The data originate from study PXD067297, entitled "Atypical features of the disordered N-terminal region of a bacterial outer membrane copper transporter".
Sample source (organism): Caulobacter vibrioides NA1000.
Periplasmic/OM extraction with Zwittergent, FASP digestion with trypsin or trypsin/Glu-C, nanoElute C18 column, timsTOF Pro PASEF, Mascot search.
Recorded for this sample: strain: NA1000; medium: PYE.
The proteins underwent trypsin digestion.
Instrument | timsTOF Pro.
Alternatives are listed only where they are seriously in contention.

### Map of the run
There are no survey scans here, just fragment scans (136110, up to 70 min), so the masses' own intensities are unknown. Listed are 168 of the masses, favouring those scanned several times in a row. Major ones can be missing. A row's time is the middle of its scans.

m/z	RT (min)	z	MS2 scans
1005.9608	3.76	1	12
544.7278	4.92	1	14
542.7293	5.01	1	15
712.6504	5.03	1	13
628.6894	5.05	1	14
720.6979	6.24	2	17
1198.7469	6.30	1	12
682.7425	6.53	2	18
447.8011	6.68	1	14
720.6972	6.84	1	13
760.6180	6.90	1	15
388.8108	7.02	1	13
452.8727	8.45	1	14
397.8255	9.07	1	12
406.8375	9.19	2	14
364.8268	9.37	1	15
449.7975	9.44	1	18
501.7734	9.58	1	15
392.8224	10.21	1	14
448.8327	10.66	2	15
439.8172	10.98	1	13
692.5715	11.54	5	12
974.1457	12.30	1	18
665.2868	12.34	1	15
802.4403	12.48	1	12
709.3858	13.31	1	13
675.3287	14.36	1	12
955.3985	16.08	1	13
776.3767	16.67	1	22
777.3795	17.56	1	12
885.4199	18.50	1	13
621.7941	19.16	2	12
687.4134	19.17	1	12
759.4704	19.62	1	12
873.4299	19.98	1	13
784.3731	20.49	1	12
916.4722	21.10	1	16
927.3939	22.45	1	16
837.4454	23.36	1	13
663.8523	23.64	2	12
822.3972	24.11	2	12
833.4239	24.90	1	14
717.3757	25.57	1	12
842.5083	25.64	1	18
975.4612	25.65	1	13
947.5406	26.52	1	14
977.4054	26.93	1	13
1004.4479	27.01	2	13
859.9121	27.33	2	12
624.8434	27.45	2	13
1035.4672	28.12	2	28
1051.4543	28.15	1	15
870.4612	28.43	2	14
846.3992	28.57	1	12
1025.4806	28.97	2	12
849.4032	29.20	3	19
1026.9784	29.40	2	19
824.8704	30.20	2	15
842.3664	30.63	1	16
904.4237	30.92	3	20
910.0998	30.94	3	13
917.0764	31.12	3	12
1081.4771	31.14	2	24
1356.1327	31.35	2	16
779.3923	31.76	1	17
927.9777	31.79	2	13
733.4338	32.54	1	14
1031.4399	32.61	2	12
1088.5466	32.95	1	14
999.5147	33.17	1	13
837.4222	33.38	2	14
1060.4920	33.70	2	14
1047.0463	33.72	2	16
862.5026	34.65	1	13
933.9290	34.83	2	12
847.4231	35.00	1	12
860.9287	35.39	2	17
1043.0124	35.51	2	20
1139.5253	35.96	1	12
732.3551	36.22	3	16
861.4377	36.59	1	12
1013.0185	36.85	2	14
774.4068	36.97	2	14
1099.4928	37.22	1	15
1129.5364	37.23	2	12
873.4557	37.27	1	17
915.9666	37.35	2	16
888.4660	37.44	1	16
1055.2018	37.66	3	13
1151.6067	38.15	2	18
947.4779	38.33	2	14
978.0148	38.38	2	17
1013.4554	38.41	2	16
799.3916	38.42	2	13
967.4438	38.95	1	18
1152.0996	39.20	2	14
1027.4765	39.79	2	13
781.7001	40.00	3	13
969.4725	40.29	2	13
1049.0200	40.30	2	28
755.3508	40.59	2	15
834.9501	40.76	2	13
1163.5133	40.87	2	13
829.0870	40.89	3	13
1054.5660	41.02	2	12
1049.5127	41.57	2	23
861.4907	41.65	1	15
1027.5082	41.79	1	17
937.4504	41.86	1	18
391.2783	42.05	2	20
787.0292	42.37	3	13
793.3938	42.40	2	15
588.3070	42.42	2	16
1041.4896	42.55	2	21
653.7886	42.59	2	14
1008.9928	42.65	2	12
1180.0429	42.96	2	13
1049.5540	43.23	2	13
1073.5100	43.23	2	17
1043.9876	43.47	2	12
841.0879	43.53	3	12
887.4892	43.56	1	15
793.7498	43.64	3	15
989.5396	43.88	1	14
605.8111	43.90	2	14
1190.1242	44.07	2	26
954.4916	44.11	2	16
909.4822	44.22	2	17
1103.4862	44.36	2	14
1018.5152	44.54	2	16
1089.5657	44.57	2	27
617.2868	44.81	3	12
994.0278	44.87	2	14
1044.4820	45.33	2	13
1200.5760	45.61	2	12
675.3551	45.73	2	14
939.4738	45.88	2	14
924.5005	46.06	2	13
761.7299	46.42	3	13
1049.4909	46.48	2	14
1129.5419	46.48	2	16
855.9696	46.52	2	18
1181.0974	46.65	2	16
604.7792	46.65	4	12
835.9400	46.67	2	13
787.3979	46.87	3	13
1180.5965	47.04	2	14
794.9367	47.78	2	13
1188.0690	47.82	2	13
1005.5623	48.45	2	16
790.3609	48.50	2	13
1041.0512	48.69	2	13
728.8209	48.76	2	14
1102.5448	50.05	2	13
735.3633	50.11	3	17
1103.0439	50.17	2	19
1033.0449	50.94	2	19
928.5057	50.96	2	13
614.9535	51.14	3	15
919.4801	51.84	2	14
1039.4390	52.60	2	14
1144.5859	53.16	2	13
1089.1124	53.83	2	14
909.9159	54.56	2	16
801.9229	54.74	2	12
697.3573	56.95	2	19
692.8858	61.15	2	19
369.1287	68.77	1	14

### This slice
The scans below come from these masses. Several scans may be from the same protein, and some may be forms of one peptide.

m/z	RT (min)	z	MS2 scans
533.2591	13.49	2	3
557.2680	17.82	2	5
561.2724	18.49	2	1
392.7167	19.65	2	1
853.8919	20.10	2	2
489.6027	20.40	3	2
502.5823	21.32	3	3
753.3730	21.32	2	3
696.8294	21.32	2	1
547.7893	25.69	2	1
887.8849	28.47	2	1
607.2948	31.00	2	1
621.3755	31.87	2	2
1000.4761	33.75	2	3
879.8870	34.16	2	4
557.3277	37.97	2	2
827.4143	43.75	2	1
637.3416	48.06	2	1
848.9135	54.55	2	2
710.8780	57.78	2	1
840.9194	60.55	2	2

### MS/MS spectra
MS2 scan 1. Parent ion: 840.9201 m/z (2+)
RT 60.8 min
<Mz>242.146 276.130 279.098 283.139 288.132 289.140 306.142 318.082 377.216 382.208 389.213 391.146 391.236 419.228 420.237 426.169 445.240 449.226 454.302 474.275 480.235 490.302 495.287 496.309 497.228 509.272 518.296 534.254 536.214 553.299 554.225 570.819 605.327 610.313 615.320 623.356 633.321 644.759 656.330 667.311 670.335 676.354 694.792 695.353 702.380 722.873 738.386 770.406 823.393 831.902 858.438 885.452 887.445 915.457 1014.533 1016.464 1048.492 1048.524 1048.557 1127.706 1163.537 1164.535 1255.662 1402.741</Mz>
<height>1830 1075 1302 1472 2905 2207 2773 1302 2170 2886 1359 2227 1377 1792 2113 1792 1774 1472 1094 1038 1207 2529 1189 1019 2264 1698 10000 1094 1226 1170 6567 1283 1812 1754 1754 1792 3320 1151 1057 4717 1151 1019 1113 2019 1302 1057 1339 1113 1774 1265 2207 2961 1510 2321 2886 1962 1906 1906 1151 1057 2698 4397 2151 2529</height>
Putative IDs:
  GTFLVDPQGVIQFME	firm, 99%
From: Alkyl hydroperoxide reductase C (CCNA_03012, A0A0H3CDP2)
Peak identities: b_5 at 518.296 | y_4 at 554.225 | y_5 at 667.311 | b_6 at 633.321 | b_3-H2O at 288.132 | internal PQGV at 382.208 | b_10 at 1014.533 | b_3 at 306.142 | y_10 at 1163.537 | a_5 at 490.302 | b_13 at 1402.741 | b_9 at 915.457 | b_8 at 858.438 | b_12 at 1255.662 | y_9 at 1048.524 | a_6 at 605.327 | b_4 at 419.228 | y_3 at 426.169 | y_7 at 823.393 | b_6-H2O at 615.320 | internal PQG at 283.139 | a_4 at 391.236 | y_2 at 279.098 | precursor-H2O++ at 831.902 | y_4-H2O at 536.214

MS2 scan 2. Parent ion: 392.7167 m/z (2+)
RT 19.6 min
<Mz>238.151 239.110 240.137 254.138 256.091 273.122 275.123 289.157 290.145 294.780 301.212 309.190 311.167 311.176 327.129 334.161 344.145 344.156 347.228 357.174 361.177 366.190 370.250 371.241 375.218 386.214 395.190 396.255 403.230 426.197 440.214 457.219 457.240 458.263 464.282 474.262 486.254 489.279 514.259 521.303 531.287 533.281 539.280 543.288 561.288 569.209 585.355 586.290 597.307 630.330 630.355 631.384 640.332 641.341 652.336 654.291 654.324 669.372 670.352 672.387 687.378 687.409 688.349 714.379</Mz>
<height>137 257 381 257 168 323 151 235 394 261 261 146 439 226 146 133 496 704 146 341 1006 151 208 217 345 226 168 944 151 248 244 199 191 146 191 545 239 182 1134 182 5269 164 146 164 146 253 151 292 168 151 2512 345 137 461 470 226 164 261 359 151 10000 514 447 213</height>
Putative IDs:
  PGVGLADR	firm, 99%
From: Alkyl hydroperoxide reductase C (CCNA_03012, A0A0H3CDP2)
Peak identities: y_7 at 687.378 | y_5 at 531.287 | y_6 at 630.355 | y_5-NH3 at 514.259 | y_3 at 361.177 | y_3-NH3 at 344.156 | y_4 at 474.262 | y_2 at 290.145 | y_7-NH3 at 670.352 | internal GLAD at 357.174 | y_2-NH3 at 273.122 | y_7-H2O at 669.372 | b_4 at 311.176 | y_4-NH3 at 457.240

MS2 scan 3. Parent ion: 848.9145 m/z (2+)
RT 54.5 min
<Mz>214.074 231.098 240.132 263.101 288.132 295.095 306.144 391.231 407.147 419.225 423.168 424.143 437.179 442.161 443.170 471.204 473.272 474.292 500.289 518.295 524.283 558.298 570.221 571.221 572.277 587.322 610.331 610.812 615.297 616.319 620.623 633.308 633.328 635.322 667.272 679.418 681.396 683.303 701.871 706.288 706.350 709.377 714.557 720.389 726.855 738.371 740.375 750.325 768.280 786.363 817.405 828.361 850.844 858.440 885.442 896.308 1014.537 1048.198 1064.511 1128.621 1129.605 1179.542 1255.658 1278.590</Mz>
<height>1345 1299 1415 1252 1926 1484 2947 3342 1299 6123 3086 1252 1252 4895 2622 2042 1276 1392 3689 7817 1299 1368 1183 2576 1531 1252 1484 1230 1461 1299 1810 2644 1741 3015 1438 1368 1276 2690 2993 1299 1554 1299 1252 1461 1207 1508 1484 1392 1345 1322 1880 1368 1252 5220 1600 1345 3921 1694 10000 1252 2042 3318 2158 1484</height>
Against scan 1, this peptide measures about 15.99 Da heavier. Shared peaks include scan 1's b_3, b_4, b_5, b_6, b_8, b_10 and b_12. Moved by the same mass: that scan's y_2 to 295.095, y_3 to 442.161, y_4 to 570.221, y_5 to 683.303, y_9 to 1064.511.
Putative IDs:
  GTFLVDPQGVIQFM[+15.9949]E	firm, 99%
From: Alkyl hydroperoxide reductase C (CCNA_03012, A0A0H3CDP2)
Peak identities: y_9 at 1064.511 | b_5 at 518.295 | b_4 at 419.225 | b_8 at 858.440 | y_3 at 442.161 | b_10 at 1014.537 | b_5-H2O at 500.289 | a_4 at 391.231 | y_10 at 1179.542 | internal QFM[+15.9949] at 423.168 | b_3 at 306.144 | y_5 at 683.303 | b_12 at 1255.658 | b_3-H2O at 288.132 | b_6 at 633.328 | y_2 at 295.095 | y_11 at 1278.590 | y_2-CH4SO at 231.098 | y_4 at 570.221

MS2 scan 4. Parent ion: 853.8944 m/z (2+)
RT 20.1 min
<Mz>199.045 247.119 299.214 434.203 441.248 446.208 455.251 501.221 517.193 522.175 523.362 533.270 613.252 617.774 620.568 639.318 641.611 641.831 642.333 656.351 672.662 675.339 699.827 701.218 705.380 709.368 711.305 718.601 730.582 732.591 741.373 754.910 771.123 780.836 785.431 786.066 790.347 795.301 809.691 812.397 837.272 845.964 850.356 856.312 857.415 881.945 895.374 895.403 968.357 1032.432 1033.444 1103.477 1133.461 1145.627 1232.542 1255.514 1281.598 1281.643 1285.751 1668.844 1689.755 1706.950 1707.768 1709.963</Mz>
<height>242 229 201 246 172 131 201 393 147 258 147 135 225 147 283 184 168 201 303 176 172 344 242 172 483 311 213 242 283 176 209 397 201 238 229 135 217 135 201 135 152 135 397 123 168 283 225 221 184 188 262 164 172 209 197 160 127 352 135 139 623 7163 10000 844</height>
Putative IDs:
  AAQYVAAHPGEVC[+57.0215]PAK + a potassium ion in place of a proton (+37.956 Da) (site open)	tentative, 40%
From: Alkyl hydroperoxide reductase C (CCNA_03012, A0A0H3CDP2), if the peptide is right
Peak identities: b_7 at 675.339 | b_4 at 434.203 | b_15++ at 780.836 | y_8 at 895.374 | b_12 at 1232.542 | y_9 at 1032.432 | b_11 at 1133.461 | y_10 at 1103.477 | b_5 at 533.270 | b_8 at 812.397

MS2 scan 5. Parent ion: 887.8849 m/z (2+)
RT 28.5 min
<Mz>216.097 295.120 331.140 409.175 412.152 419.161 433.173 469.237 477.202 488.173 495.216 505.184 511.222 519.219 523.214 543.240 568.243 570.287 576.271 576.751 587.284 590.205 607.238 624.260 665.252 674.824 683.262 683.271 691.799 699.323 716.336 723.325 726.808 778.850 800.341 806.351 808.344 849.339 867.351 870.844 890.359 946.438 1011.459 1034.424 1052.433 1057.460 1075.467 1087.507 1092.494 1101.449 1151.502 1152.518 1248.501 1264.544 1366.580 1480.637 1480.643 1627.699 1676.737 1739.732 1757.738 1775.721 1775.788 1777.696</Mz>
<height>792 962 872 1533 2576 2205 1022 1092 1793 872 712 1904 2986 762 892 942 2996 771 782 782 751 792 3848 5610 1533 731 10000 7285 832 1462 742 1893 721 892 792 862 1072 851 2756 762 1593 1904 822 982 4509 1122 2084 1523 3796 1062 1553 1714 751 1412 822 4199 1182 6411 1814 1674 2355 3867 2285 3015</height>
Putative IDs:
  YTM[+15.9949]VGDPSGQVTNNFE	firm, 99%
From: Alkyl hydroperoxide reductase C (CCNA_03012, A0A0H3CDP2)
Peak identities: b_6 at 683.271 | b_15 at 1627.699 | y_5 at 624.260 | b_10 at 1052.433 | b_14 at 1480.637 | y_5-NH3 at 607.238 | y_10 at 1092.494 | b_5 at 568.243 | b_4 at 511.222 | b_8 at 867.351 | b_3 at 412.152 | internal M[+15.9949]VGD at 419.161 | y_10-NH3 at 1075.467 | y_6 at 723.325 | b_11 at 1151.502 | y_3 at 409.175 | b_6-H2O at 665.252 | b_11-CH4SO at 1087.507 | y_12 at 1264.544 | internal PSGQV at 469.237 | b_10-H2O at 1034.424 | y_4 at 523.214 | b_8-H2O at 849.339 | b_13 at 1366.580 | internal TN at 216.097 | internal PSGQVT at 570.287

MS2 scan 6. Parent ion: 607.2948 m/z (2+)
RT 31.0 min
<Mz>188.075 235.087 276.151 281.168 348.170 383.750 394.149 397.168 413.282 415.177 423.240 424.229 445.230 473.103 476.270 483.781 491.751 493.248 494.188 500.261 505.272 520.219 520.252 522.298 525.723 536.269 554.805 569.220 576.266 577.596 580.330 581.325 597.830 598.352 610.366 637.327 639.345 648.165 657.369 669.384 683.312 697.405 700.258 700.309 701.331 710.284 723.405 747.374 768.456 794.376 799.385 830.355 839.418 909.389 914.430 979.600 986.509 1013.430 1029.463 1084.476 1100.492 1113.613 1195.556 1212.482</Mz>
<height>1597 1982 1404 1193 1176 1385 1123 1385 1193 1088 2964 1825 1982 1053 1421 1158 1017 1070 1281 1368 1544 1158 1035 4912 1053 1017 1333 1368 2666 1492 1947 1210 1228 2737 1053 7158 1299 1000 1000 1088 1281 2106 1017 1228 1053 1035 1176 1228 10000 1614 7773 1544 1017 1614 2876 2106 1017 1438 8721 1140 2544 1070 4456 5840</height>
Putative IDs:
  LADNYDVFTR	firm, 99%
From: Alkyl hydroperoxide reductase C (CCNA_03012, A0A0H3CDP2)
Peak identities: y_8 at 1029.463 | y_5 at 637.327 | y_4 at 522.298 | y_3 at 423.240 | y_7 at 914.430 | y_9 at 1100.492 | y_4-NH3 at 505.272 | b_4-NH3 at 397.168

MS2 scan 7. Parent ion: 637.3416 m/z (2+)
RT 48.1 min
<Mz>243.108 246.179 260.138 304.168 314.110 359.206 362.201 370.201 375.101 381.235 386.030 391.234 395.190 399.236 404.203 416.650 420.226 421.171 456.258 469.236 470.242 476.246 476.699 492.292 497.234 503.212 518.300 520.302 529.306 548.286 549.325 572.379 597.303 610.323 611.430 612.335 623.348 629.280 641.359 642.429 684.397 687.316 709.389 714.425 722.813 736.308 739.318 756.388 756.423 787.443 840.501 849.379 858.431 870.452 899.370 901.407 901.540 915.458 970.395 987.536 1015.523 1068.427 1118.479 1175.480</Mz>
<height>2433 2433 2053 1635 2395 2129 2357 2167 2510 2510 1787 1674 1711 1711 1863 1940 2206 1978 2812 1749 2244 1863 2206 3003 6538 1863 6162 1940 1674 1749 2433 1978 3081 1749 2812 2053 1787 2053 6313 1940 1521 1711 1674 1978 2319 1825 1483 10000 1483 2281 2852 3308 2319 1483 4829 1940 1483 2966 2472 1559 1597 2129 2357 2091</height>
Relative to scan 1, this peptide measures about 407.16 Da lighter. Recurring here: scan 1's b_5, b_8 and b_9. Moved by the same mass: that scan's y_9 to 641.359 (y_6 here), y_10 to 756.388 (y_7 here).
Putative IDs:
  GTFLVDPQGVIQ	fair, 65%
From: Alkyl hydroperoxide reductase C (CCNA_03012, A0A0H3CDP2), if the peptide is right
Peak identities: y_7 at 756.388 | y_6 at 641.359 | b_5 at 518.300 | b_9 at 915.458 | b_8 at 858.431

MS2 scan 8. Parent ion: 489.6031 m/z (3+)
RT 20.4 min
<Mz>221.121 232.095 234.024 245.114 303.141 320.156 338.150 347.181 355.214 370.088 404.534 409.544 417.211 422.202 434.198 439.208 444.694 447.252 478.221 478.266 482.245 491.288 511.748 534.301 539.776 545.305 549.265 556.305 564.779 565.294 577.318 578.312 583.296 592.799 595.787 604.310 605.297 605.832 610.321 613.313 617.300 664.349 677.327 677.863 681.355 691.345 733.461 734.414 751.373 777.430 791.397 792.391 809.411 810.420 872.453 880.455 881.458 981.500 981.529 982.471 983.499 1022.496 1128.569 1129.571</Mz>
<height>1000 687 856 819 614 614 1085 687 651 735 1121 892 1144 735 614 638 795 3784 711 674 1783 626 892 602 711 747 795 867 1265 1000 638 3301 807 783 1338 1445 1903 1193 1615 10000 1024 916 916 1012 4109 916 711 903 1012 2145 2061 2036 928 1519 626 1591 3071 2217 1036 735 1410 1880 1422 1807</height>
Putative IDs:
  IKPFTAQAYKDGK	firm, 99%
From: Alkyl hydroperoxide reductase C (CCNA_03012, A0A0H3CDP2)
Peak identities: y_11++ at 613.313 | y_6 at 681.355 | y_4 at 447.252 | y_9 at 981.500 | y_7-H2O at 791.397 | y_7-NH3 at 792.391 | y_10 isotope at 1129.571 | y_9-H2O++ at 482.245 | y_5 at 610.321 | y_8 at 880.455 | y_11-H2O++ at 604.310 | y_10 at 1128.569 | y_10++ at 564.779 | internal PFTA at 417.211 | y_7 at 809.411

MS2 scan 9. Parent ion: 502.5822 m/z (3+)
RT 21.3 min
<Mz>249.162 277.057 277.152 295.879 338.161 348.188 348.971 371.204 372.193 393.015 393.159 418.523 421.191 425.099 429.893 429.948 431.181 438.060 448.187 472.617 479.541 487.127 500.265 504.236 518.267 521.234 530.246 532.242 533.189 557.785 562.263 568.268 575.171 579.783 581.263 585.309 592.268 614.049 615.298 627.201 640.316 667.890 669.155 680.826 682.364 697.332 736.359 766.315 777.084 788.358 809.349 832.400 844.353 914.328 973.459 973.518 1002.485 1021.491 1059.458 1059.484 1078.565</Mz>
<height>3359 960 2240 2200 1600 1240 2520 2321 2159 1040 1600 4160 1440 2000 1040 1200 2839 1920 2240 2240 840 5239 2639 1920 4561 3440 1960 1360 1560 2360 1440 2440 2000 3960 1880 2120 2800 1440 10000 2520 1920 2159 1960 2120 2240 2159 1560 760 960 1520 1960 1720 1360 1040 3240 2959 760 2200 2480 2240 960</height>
Putative IDs:
  IYAVSTDTHFSHK	fair, 65%
From: Alkyl hydroperoxide reductase C (CCNA_03012, A0A0H3CDP2), if the peptide is right
Peak identities: y_11++ at 615.298 | y_4 at 518.267 | y_10++ at 579.783 | y_9-H2O++ at 521.234 | a_2 at 249.162 | y_4-H2O at 500.265 | b_10++ at 568.268 | y_3 at 371.204 | b_2 at 277.152 | y_9 at 1059.484 | y_9++ at 530.246 | b_3 at 348.188

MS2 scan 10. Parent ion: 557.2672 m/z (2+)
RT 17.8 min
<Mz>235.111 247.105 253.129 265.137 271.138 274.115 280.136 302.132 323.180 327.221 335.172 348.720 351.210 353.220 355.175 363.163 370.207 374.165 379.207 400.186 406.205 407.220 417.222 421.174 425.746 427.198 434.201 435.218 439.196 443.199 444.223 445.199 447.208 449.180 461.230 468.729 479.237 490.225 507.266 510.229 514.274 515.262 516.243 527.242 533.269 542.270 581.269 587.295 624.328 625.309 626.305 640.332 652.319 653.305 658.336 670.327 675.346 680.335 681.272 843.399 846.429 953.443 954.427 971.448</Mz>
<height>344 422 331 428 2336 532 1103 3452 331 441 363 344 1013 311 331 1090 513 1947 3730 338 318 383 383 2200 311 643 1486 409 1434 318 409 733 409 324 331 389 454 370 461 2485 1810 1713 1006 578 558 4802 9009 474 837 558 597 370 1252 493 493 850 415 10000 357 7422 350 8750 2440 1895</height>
Putative IDs:
  AAQYVAAHPGE	firm, 99%
From: Alkyl hydroperoxide reductase C (CCNA_03012, A0A0H3CDP2)
Peak identities: y_7 at 680.335 | y_6 at 581.269 | y_9-H2O at 953.443 | y_8 at 843.399 | internal VAAH at 379.207 | y_3 at 302.132 | y_5 at 510.229 | y_9-NH3 at 954.427 | b_3 at 271.138 | y_9 at 971.448 | b_5-H2O at 515.262 | b_4 at 434.201 | y_4 at 439.196 | internal AQY at 363.163 | b_5-NH3 at 516.243 | b_5 at 533.269 | b_7 at 675.346 | b_3-H2O at 253.129 | a_4 at 406.205

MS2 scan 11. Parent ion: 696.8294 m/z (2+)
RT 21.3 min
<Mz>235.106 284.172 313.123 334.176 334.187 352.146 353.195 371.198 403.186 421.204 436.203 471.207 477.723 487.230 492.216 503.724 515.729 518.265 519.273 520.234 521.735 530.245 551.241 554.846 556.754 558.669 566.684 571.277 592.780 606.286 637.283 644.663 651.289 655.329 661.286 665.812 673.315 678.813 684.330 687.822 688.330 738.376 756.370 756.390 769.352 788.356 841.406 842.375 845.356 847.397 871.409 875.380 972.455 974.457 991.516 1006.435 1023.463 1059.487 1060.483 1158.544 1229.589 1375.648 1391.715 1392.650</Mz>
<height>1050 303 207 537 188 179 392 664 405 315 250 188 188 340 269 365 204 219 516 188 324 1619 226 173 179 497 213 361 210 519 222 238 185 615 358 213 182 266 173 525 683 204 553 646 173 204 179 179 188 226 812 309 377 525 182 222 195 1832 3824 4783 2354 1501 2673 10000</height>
Putative IDs:
  YAVSTDTHFSHK	firm, 99%
From: Alkyl hydroperoxide reductase C (CCNA_03012, A0A0H3CDP2)
Peak identities: precursor at 1392.650 | y_10 at 1158.544 | y_11 at 1229.589 | y_9 at 1059.487 | y_9++ at 530.245 | b_2 at 235.106 | y_7 at 871.409 | precursor-NH3++ at 688.330 | y_3 at 371.198 | y_5 at 655.329 | y_6 at 756.370 | b_3 at 334.176 | precursor-H2O++ at 687.822 | y_11-H2O++ at 606.286 | y_3-H2O at 353.195 | y_8 at 972.455 | y_10-NH3++ at 571.277 | y_9-NH3++ at 521.735 | b_4 at 421.204 | b_8 at 875.380 | y_2 at 284.172 | y_7++ at 436.203 | a_8 at 847.397 | b_6 at 637.283 | y_4 at 518.265 | y_6-H2O at 738.376 | y_8-H2O++ at 477.723

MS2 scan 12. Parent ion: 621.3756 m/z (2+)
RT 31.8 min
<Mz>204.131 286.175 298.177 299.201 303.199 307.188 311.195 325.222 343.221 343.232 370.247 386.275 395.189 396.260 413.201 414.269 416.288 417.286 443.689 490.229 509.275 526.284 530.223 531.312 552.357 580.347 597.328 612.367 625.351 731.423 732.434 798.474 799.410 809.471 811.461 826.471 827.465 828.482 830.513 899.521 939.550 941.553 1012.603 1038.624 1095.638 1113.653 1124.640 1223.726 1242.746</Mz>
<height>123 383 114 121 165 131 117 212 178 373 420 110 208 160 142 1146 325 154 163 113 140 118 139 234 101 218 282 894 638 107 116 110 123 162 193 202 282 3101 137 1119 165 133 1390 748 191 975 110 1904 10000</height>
Putative IDs:
  KTLAPSLDLVGK	firm, 99%
From: Alkyl hydroperoxide reductase C (CCNA_03012, A0A0H3CDP2)
Peak identities: y_8 at 828.482 | y_10 at 1012.603 | b_4 at 414.269 | y_9 at 899.521 | y_11 at 1113.653 | precursor-H2O++ at 612.367 | b_10 at 1038.624 | internal PSLDLV at 625.351 | y_3-NH3 at 286.175 | b_3 at 343.232 | y_4 at 416.288 | y_5 at 531.312 | b_6-H2O at 580.347 | b_3-H2O at 325.222 | b_8 at 826.471 | y_8-NH3 at 811.461 | b_11 at 1095.638 | y_3 at 303.199 | b_9 at 939.550 | b_4-H2O at 396.260 | internal PSLD at 413.201 | y_2 at 204.131 | internal PSLDL at 526.284 | internal PSL at 298.177 | a_4 at 386.275 | a_8 at 798.474 | y_7 at 731.423

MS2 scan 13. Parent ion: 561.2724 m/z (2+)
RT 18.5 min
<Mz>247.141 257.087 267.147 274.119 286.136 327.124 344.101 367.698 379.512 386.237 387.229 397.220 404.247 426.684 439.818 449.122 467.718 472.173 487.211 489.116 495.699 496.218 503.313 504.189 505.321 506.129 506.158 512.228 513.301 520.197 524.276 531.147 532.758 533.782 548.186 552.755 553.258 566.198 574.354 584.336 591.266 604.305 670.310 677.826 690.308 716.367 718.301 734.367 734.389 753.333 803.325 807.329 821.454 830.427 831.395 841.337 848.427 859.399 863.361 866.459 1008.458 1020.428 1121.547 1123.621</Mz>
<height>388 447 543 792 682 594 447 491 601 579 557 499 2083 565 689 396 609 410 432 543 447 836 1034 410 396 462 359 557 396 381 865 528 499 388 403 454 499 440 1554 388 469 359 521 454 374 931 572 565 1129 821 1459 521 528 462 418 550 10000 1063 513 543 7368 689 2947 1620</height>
Putative IDs:
  IC[+57.0215]NC[+57.0215]AVGTVK	firm, 99%
From: RNA polymerase EcfG family sigma factor sigT (sigT, A0A0H3CDS0)
Peak identities: y_8 at 848.427 | y_9 at 1008.458 | precursor at 1121.547 | y_4 at 404.247 | y_6 at 574.354 | y_7 at 734.389 | y_5 at 503.313 | y_7-H2O at 716.367 | y_9-NH3++ at 496.218 | b_2 at 274.119 | y_4-H2O at 386.237 | b_6 at 718.301 | y_4-NH3 at 387.229 | precursor-NH3++ isotope at 553.258 | y_7++ at 367.698 | y_8-H2O at 830.427 | precursor-NH3++ at 552.755 | y_8-NH3 at 831.395 | b_4 at 548.186 | a_4 at 520.197 | a_6 at 690.308

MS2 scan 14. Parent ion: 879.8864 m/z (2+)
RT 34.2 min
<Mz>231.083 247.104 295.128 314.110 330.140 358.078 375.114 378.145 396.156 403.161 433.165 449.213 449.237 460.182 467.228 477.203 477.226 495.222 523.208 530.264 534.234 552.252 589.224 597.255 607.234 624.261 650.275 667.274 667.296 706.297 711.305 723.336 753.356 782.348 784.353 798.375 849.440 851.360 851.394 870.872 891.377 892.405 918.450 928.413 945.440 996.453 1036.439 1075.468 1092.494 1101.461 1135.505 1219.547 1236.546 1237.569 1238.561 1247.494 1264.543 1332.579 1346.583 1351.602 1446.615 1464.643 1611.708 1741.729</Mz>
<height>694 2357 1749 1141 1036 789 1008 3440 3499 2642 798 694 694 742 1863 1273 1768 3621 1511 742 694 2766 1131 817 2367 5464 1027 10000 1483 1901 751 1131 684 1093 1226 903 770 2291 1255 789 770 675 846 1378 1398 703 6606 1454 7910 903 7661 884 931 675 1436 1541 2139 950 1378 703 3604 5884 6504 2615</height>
Against scan 5, this peptide measures about 16.00 Da lighter. The peaks in common include scan 5's y_4, y_5, y_6, y_10 and y_12. Shifted by that mass: scan 5's b_3 to 396.156, b_4 to 495.222, b_5 to 552.252, b_6 to 667.274, b_8 to 851.360.
Putative IDs:
  YTMVGDPSGQVTNNFE	firm, 99%
From: Alkyl hydroperoxide reductase C (CCNA_03012, A0A0H3CDP2)
Peak identities: b_6 at 667.274 | y_10 at 1092.494 | b_11 at 1135.505 | b_10 at 1036.439 | b_15 at 1611.708 | b_14 at 1464.643 | y_5 at 624.261 | b_4 at 495.222 | b_14-H2O at 1446.615 | b_3 at 396.156 | b_3-H2O at 378.145 | b_5 at 552.252 | internal MVGD at 403.161 | y_5-NH3 at 607.234 | b_2-H2O at 247.104 | b_8 at 851.360 | y_12 at 1264.543 | y_6-NH3 at 706.297 | y_2 at 295.128 | y_4 at 523.208 | y_10-NH3 at 1075.468 | y_13-NH3 at 1346.583 | y_7 at 851.394 | y_6 at 723.336 | internal TNN at 330.140 | b_13-H2O at 1332.579 | b_12 at 1236.546 | precursor-H2O++ at 870.872 | y_8-NH3 at 891.377 | b_5-H2O at 534.234

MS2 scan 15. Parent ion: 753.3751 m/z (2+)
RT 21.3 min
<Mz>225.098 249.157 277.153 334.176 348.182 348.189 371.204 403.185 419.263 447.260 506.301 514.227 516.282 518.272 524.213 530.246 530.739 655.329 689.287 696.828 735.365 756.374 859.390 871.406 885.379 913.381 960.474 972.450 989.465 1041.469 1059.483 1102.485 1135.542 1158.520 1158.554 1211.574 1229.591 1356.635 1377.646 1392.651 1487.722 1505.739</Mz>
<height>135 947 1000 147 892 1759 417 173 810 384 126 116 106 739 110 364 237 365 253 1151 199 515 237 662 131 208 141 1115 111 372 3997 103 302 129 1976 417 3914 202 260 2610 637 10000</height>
Against scan 11, the neutral mass is about 113.09 Da heavier. Recurring here: that scan's y_5, y_6, y_7, y_8, y_9, y_9++, y_10 and y_11. Moved by the same mass: scan 11's b_2 to 348.189 (b_3 here), b_3 to 447.260 (b_4 here).
Putative IDs:
  IYAVSTDTHFSHK	firm, 99%
From: Alkyl hydroperoxide reductase C (CCNA_03012, A0A0H3CDP2)
Peak identities: precursor at 1505.739 | y_9 at 1059.483 | y_11 at 1229.591 | y_12 at 1392.651 | y_10 at 1158.554 | b_3 at 348.189 | y_12++ at 696.828 | y_8 at 972.450 | b_2 at 277.153 | a_2 at 249.157 | a_4 at 419.263 | y_4 at 518.272 | y_7 at 871.406 | y_6 at 756.374 | y_3 at 371.204 | y_11-H2O at 1211.574 | b_4 at 447.260 | y_9-H2O at 1041.469 | y_5 at 655.329 | y_9++ at 530.246 | b_10 at 1135.542 | internal YAV at 334.176 | internal SH at 225.098 | b_5-H2O at 516.282

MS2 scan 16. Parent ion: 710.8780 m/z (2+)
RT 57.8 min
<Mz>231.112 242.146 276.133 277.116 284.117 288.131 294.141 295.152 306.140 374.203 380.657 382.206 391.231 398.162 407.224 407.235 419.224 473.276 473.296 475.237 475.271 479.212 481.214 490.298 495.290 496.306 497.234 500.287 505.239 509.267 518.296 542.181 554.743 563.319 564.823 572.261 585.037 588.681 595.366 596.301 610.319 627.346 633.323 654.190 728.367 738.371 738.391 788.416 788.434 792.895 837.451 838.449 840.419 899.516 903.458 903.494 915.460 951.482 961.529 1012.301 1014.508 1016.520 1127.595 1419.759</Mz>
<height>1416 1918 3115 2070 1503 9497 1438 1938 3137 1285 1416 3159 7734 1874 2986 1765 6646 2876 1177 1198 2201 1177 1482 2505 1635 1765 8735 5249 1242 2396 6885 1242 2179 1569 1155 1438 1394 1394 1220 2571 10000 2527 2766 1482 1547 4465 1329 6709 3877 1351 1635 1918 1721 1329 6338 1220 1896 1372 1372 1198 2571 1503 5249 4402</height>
Relative to scan 1, this peptide measures about 260.08 Da lighter. The peaks in common include scan 1's b_3, b_4, b_5, b_6 and b_9. Moved by the same mass: that scan's y_4 to 294.141 (y_2 here), y_5 to 407.224 (y_3 here), y_7 to 563.319 (y_5 here), y_9 to 788.434 (y_7 here), y_10 to 903.458 (y_8 here).
Putative IDs:
  GTFLVDPQGVIQF	firm, 99%
From: Alkyl hydroperoxide reductase C (CCNA_03012, A0A0H3CDP2)
Peak identities: b_3-H2O at 288.131 | a_4 at 391.231 | b_5 at 518.296 | b_4 at 419.224 | y_8 at 903.458 | b_5-H2O at 500.287 | b_11 at 1127.595 | y_7 at 788.434 | internal PQGV at 382.206 | b_3 at 306.140 | y_2-H2O at 276.133 | y_3 at 407.224 | b_6 at 633.323 | b_10 at 1014.508 | a_5 at 490.298 | y_2-NH3 at 277.116 | b_9 at 915.460 | internal DPQG at 398.162 | b_8-H2O at 840.419 | internal PQGVI at 495.290 | y_5 at 563.319 | y_2 at 294.141

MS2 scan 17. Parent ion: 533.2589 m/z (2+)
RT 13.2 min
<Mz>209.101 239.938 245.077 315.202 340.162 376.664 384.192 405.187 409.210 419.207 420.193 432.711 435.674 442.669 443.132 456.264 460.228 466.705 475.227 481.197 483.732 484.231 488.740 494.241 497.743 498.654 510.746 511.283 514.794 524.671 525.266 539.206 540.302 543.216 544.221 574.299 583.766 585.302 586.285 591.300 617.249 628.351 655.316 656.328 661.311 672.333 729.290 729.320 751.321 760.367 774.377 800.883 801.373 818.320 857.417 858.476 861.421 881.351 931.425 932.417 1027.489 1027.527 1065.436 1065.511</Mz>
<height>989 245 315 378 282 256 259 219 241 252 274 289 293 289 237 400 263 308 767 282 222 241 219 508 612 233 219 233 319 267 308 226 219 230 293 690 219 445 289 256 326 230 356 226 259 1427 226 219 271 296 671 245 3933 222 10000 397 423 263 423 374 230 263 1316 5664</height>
Putative IDs:
  AHPGEVC[+57.0215]PAK	firm, 98%
From: Alkyl hydroperoxide reductase C (CCNA_03012, A0A0H3CDP2)
Peak identities: y_8 at 857.417 | precursor at 1065.511 | b_2 at 209.101 | y_4 at 475.227 | y_5 at 574.299 | y_9++ at 497.743 | y_3 at 315.202 | y_7 at 760.367 | b_7 at 751.321 | b_6 at 591.300 | y_9-H2O++ at 488.740

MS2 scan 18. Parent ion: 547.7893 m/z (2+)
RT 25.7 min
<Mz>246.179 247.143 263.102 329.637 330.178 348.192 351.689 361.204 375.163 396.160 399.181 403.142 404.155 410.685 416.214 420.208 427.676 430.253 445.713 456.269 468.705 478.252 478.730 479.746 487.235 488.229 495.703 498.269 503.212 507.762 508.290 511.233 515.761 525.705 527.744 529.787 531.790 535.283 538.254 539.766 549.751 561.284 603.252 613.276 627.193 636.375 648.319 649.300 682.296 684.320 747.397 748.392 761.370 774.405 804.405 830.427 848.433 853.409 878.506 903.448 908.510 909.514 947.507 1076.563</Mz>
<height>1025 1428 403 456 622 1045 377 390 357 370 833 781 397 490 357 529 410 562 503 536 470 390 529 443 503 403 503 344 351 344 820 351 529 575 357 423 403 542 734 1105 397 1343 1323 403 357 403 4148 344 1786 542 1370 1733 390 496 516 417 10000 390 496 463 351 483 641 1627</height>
Putative IDs:
  FVTVSEADVK	firm, 99%
From: Alkyl hydroperoxide reductase C (CCNA_03012, A0A0H3CDP2)
Peak identities: y_8 at 848.433 | y_6 at 648.319 | b_2 at 247.143 | y_7 at 747.397 | y_5 at 561.284 | b_3 at 348.192 | y_2 at 246.179 | internal SEAD at 403.142 | y_9 at 947.507 | b_3-H2O at 330.178 | y_8-H2O at 830.427 | y_3 at 361.204 | y_8-NH3++ at 416.214

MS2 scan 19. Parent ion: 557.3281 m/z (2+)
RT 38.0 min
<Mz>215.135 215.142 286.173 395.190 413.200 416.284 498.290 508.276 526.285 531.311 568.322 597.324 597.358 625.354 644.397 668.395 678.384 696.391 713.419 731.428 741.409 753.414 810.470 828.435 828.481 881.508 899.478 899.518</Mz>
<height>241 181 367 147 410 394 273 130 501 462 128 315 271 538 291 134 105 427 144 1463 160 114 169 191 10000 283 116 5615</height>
Against scan 12, the neutral mass is about 128.10 Da lighter. The peaks in common include that scan's y_4, y_5, y_7, y_8 and y_9. Moved by the same mass: that scan's b_3 to 215.142 (b_2 here), b_4 to 286.173 (b_3 here).
Putative IDs:
  TLAPSLDLVGK	firm, 99%
From: Alkyl hydroperoxide reductase C (CCNA_03012, A0A0H3CDP2)
Peak identities: y_8 at 828.481 | y_9 at 899.518 | y_7 at 731.428 | internal PSLDLV at 625.354 | internal PSLDL at 526.285 | y_5 at 531.311 | internal PSLD at 413.200 | y_4 at 416.284 | b_3 at 286.173 | y_6 at 644.397 | y_9-H2O at 881.508 | y_10-NH3++ at 498.290 | b_2 at 215.142 | y_8-H2O at 810.470 | y_7-H2O at 713.419

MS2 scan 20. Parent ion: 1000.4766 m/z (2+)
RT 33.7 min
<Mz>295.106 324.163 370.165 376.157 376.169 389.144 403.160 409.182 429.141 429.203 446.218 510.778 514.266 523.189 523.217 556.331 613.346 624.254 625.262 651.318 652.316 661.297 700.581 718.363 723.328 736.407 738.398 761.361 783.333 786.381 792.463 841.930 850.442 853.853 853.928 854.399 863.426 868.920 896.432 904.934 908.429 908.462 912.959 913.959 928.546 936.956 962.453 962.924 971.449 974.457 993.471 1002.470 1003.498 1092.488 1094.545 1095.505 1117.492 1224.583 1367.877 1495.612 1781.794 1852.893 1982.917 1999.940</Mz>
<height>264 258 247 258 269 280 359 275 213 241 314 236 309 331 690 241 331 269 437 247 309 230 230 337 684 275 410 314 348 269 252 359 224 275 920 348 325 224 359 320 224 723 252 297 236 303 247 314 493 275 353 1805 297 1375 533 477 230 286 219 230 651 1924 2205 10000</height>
Relative to scan 14, this peptide measures about 241.18 Da heavier. Shared peaks include that scan's y_4, y_5, y_6 and y_10. Shifted by that mass: that scan's b_4 to 736.407 (b_6 here), b_6 to 908.462 (b_8 here), b_15 to 1852.893 (b_17 here).
Putative IDs:
  IKYTMVGDPSGQVTNNFE	good, 85%
From: Alkyl hydroperoxide reductase C (CCNA_03012, A0A0H3CDP2)
Peak identities: precursor at 1999.940 | b_17 at 1852.893 | y_10 at 1092.488 | b_8 at 908.462 | y_4 at 523.217 | y_6 at 723.328 | b_6 at 736.407 | y_5 at 624.254 | y_8 at 908.429

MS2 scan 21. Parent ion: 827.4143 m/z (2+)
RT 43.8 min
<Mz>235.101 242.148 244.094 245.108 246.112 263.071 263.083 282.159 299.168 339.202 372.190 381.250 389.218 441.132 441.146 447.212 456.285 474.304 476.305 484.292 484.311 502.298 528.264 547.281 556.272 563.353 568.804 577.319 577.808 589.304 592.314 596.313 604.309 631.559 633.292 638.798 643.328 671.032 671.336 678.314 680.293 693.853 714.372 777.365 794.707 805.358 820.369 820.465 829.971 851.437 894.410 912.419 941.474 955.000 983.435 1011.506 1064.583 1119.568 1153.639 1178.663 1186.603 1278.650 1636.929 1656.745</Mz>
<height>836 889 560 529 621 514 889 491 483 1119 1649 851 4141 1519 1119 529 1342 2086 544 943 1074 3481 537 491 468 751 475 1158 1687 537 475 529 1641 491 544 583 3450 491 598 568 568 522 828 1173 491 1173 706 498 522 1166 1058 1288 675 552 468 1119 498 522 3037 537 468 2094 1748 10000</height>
Putative IDs:
  TLVAVDDPEAPVALDE	fair, 80%
From: RNA polymerase EcfG family sigma factor sigT (sigT, A0A0H3CDS0), if the peptide is right
Peak identities: y_6 at 643.328 | b_13 at 1278.650 | b_10 at 1011.506 | b_5 at 484.311 | y_2 at 263.083 | b_7 at 714.372 | y_5-H2O at 528.264 | y_4 at 447.212

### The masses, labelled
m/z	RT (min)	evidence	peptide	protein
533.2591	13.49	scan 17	AHPGEVC[+57.0215]PAK	Alkyl hydroperoxide reductase C (A0A0H3CDP2)
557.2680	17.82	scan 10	AAQYVAAHPGE	Alkyl hydroperoxide reductase C (A0A0H3CDP2)
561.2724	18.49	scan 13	IC[+57.0215]NC[+57.0215]AVGTVK	sigT
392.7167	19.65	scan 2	PGVGLADR	Alkyl hydroperoxide reductase C (A0A0H3CDP2)
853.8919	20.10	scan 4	AAQYVAAHPGEVC[+57.0215]PAK plus a potassium ion in place of a proton (+37.956 Da), site not determined (only a guess)	Alkyl hydroperoxide reductase C (A0A0H3CDP2), if the peptide is right
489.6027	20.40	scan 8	IKPFTAQAYKDGK	Alkyl hydroperoxide reductase C (A0A0H3CDP2)
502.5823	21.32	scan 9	IYAVSTDTHFSHK (uncertain)	Alkyl hydroperoxide reductase C (A0A0H3CDP2), if the peptide is right
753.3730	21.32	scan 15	IYAVSTDTHFSHK	Alkyl hydroperoxide reductase C (A0A0H3CDP2)
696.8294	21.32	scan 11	YAVSTDTHFSHK	Alkyl hydroperoxide reductase C (A0A0H3CDP2)
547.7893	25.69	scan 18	FVTVSEADVK	Alkyl hydroperoxide reductase C (A0A0H3CDP2)
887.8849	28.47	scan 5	YTM[+15.9949]VGDPSGQVTNNFE	Alkyl hydroperoxide reductase C (A0A0H3CDP2)
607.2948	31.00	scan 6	LADNYDVFTR	Alkyl hydroperoxide reductase C (A0A0H3CDP2)
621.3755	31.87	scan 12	KTLAPSLDLVGK	Alkyl hydroperoxide reductase C (A0A0H3CDP2)
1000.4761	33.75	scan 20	IKYTMVGDPSGQVTNNFE	Alkyl hydroperoxide reductase C (A0A0H3CDP2)
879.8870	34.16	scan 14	YTMVGDPSGQVTNNFE	Alkyl hydroperoxide reductase C (A0A0H3CDP2)
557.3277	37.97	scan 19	TLAPSLDLVGK	Alkyl hydroperoxide reductase C (A0A0H3CDP2)
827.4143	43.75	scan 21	TLVAVDDPEAPVALDE (uncertain)	sigT, if the peptide is right
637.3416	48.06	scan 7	GTFLVDPQGVIQ (uncertain)	Alkyl hydroperoxide reductase C (A0A0H3CDP2), if the peptide is right
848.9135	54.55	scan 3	GTFLVDPQGVIQFM[+15.9949]E	Alkyl hydroperoxide reductase C (A0A0H3CDP2)
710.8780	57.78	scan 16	GTFLVDPQGVIQF	Alkyl hydroperoxide reductase C (A0A0H3CDP2)
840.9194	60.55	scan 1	GTFLVDPQGVIQFME	Alkyl hydroperoxide reductase C (A0A0H3CDP2)

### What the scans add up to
- Scans 1, 2, 3, 5, 6, 8, 10, 11, 12, 14, 15, 16, 17, 18, 19 and 20: 14 peptides of Alkyl hydroperoxide reductase C (CCNA_03012, A0A0H3CDP2). These scans cover residues 8-30, 54-63, 68-80, 92-109, 113-135, 154-169 and 175-186 of its 187 residues. Scans 4, 7 and 9 may belong here too.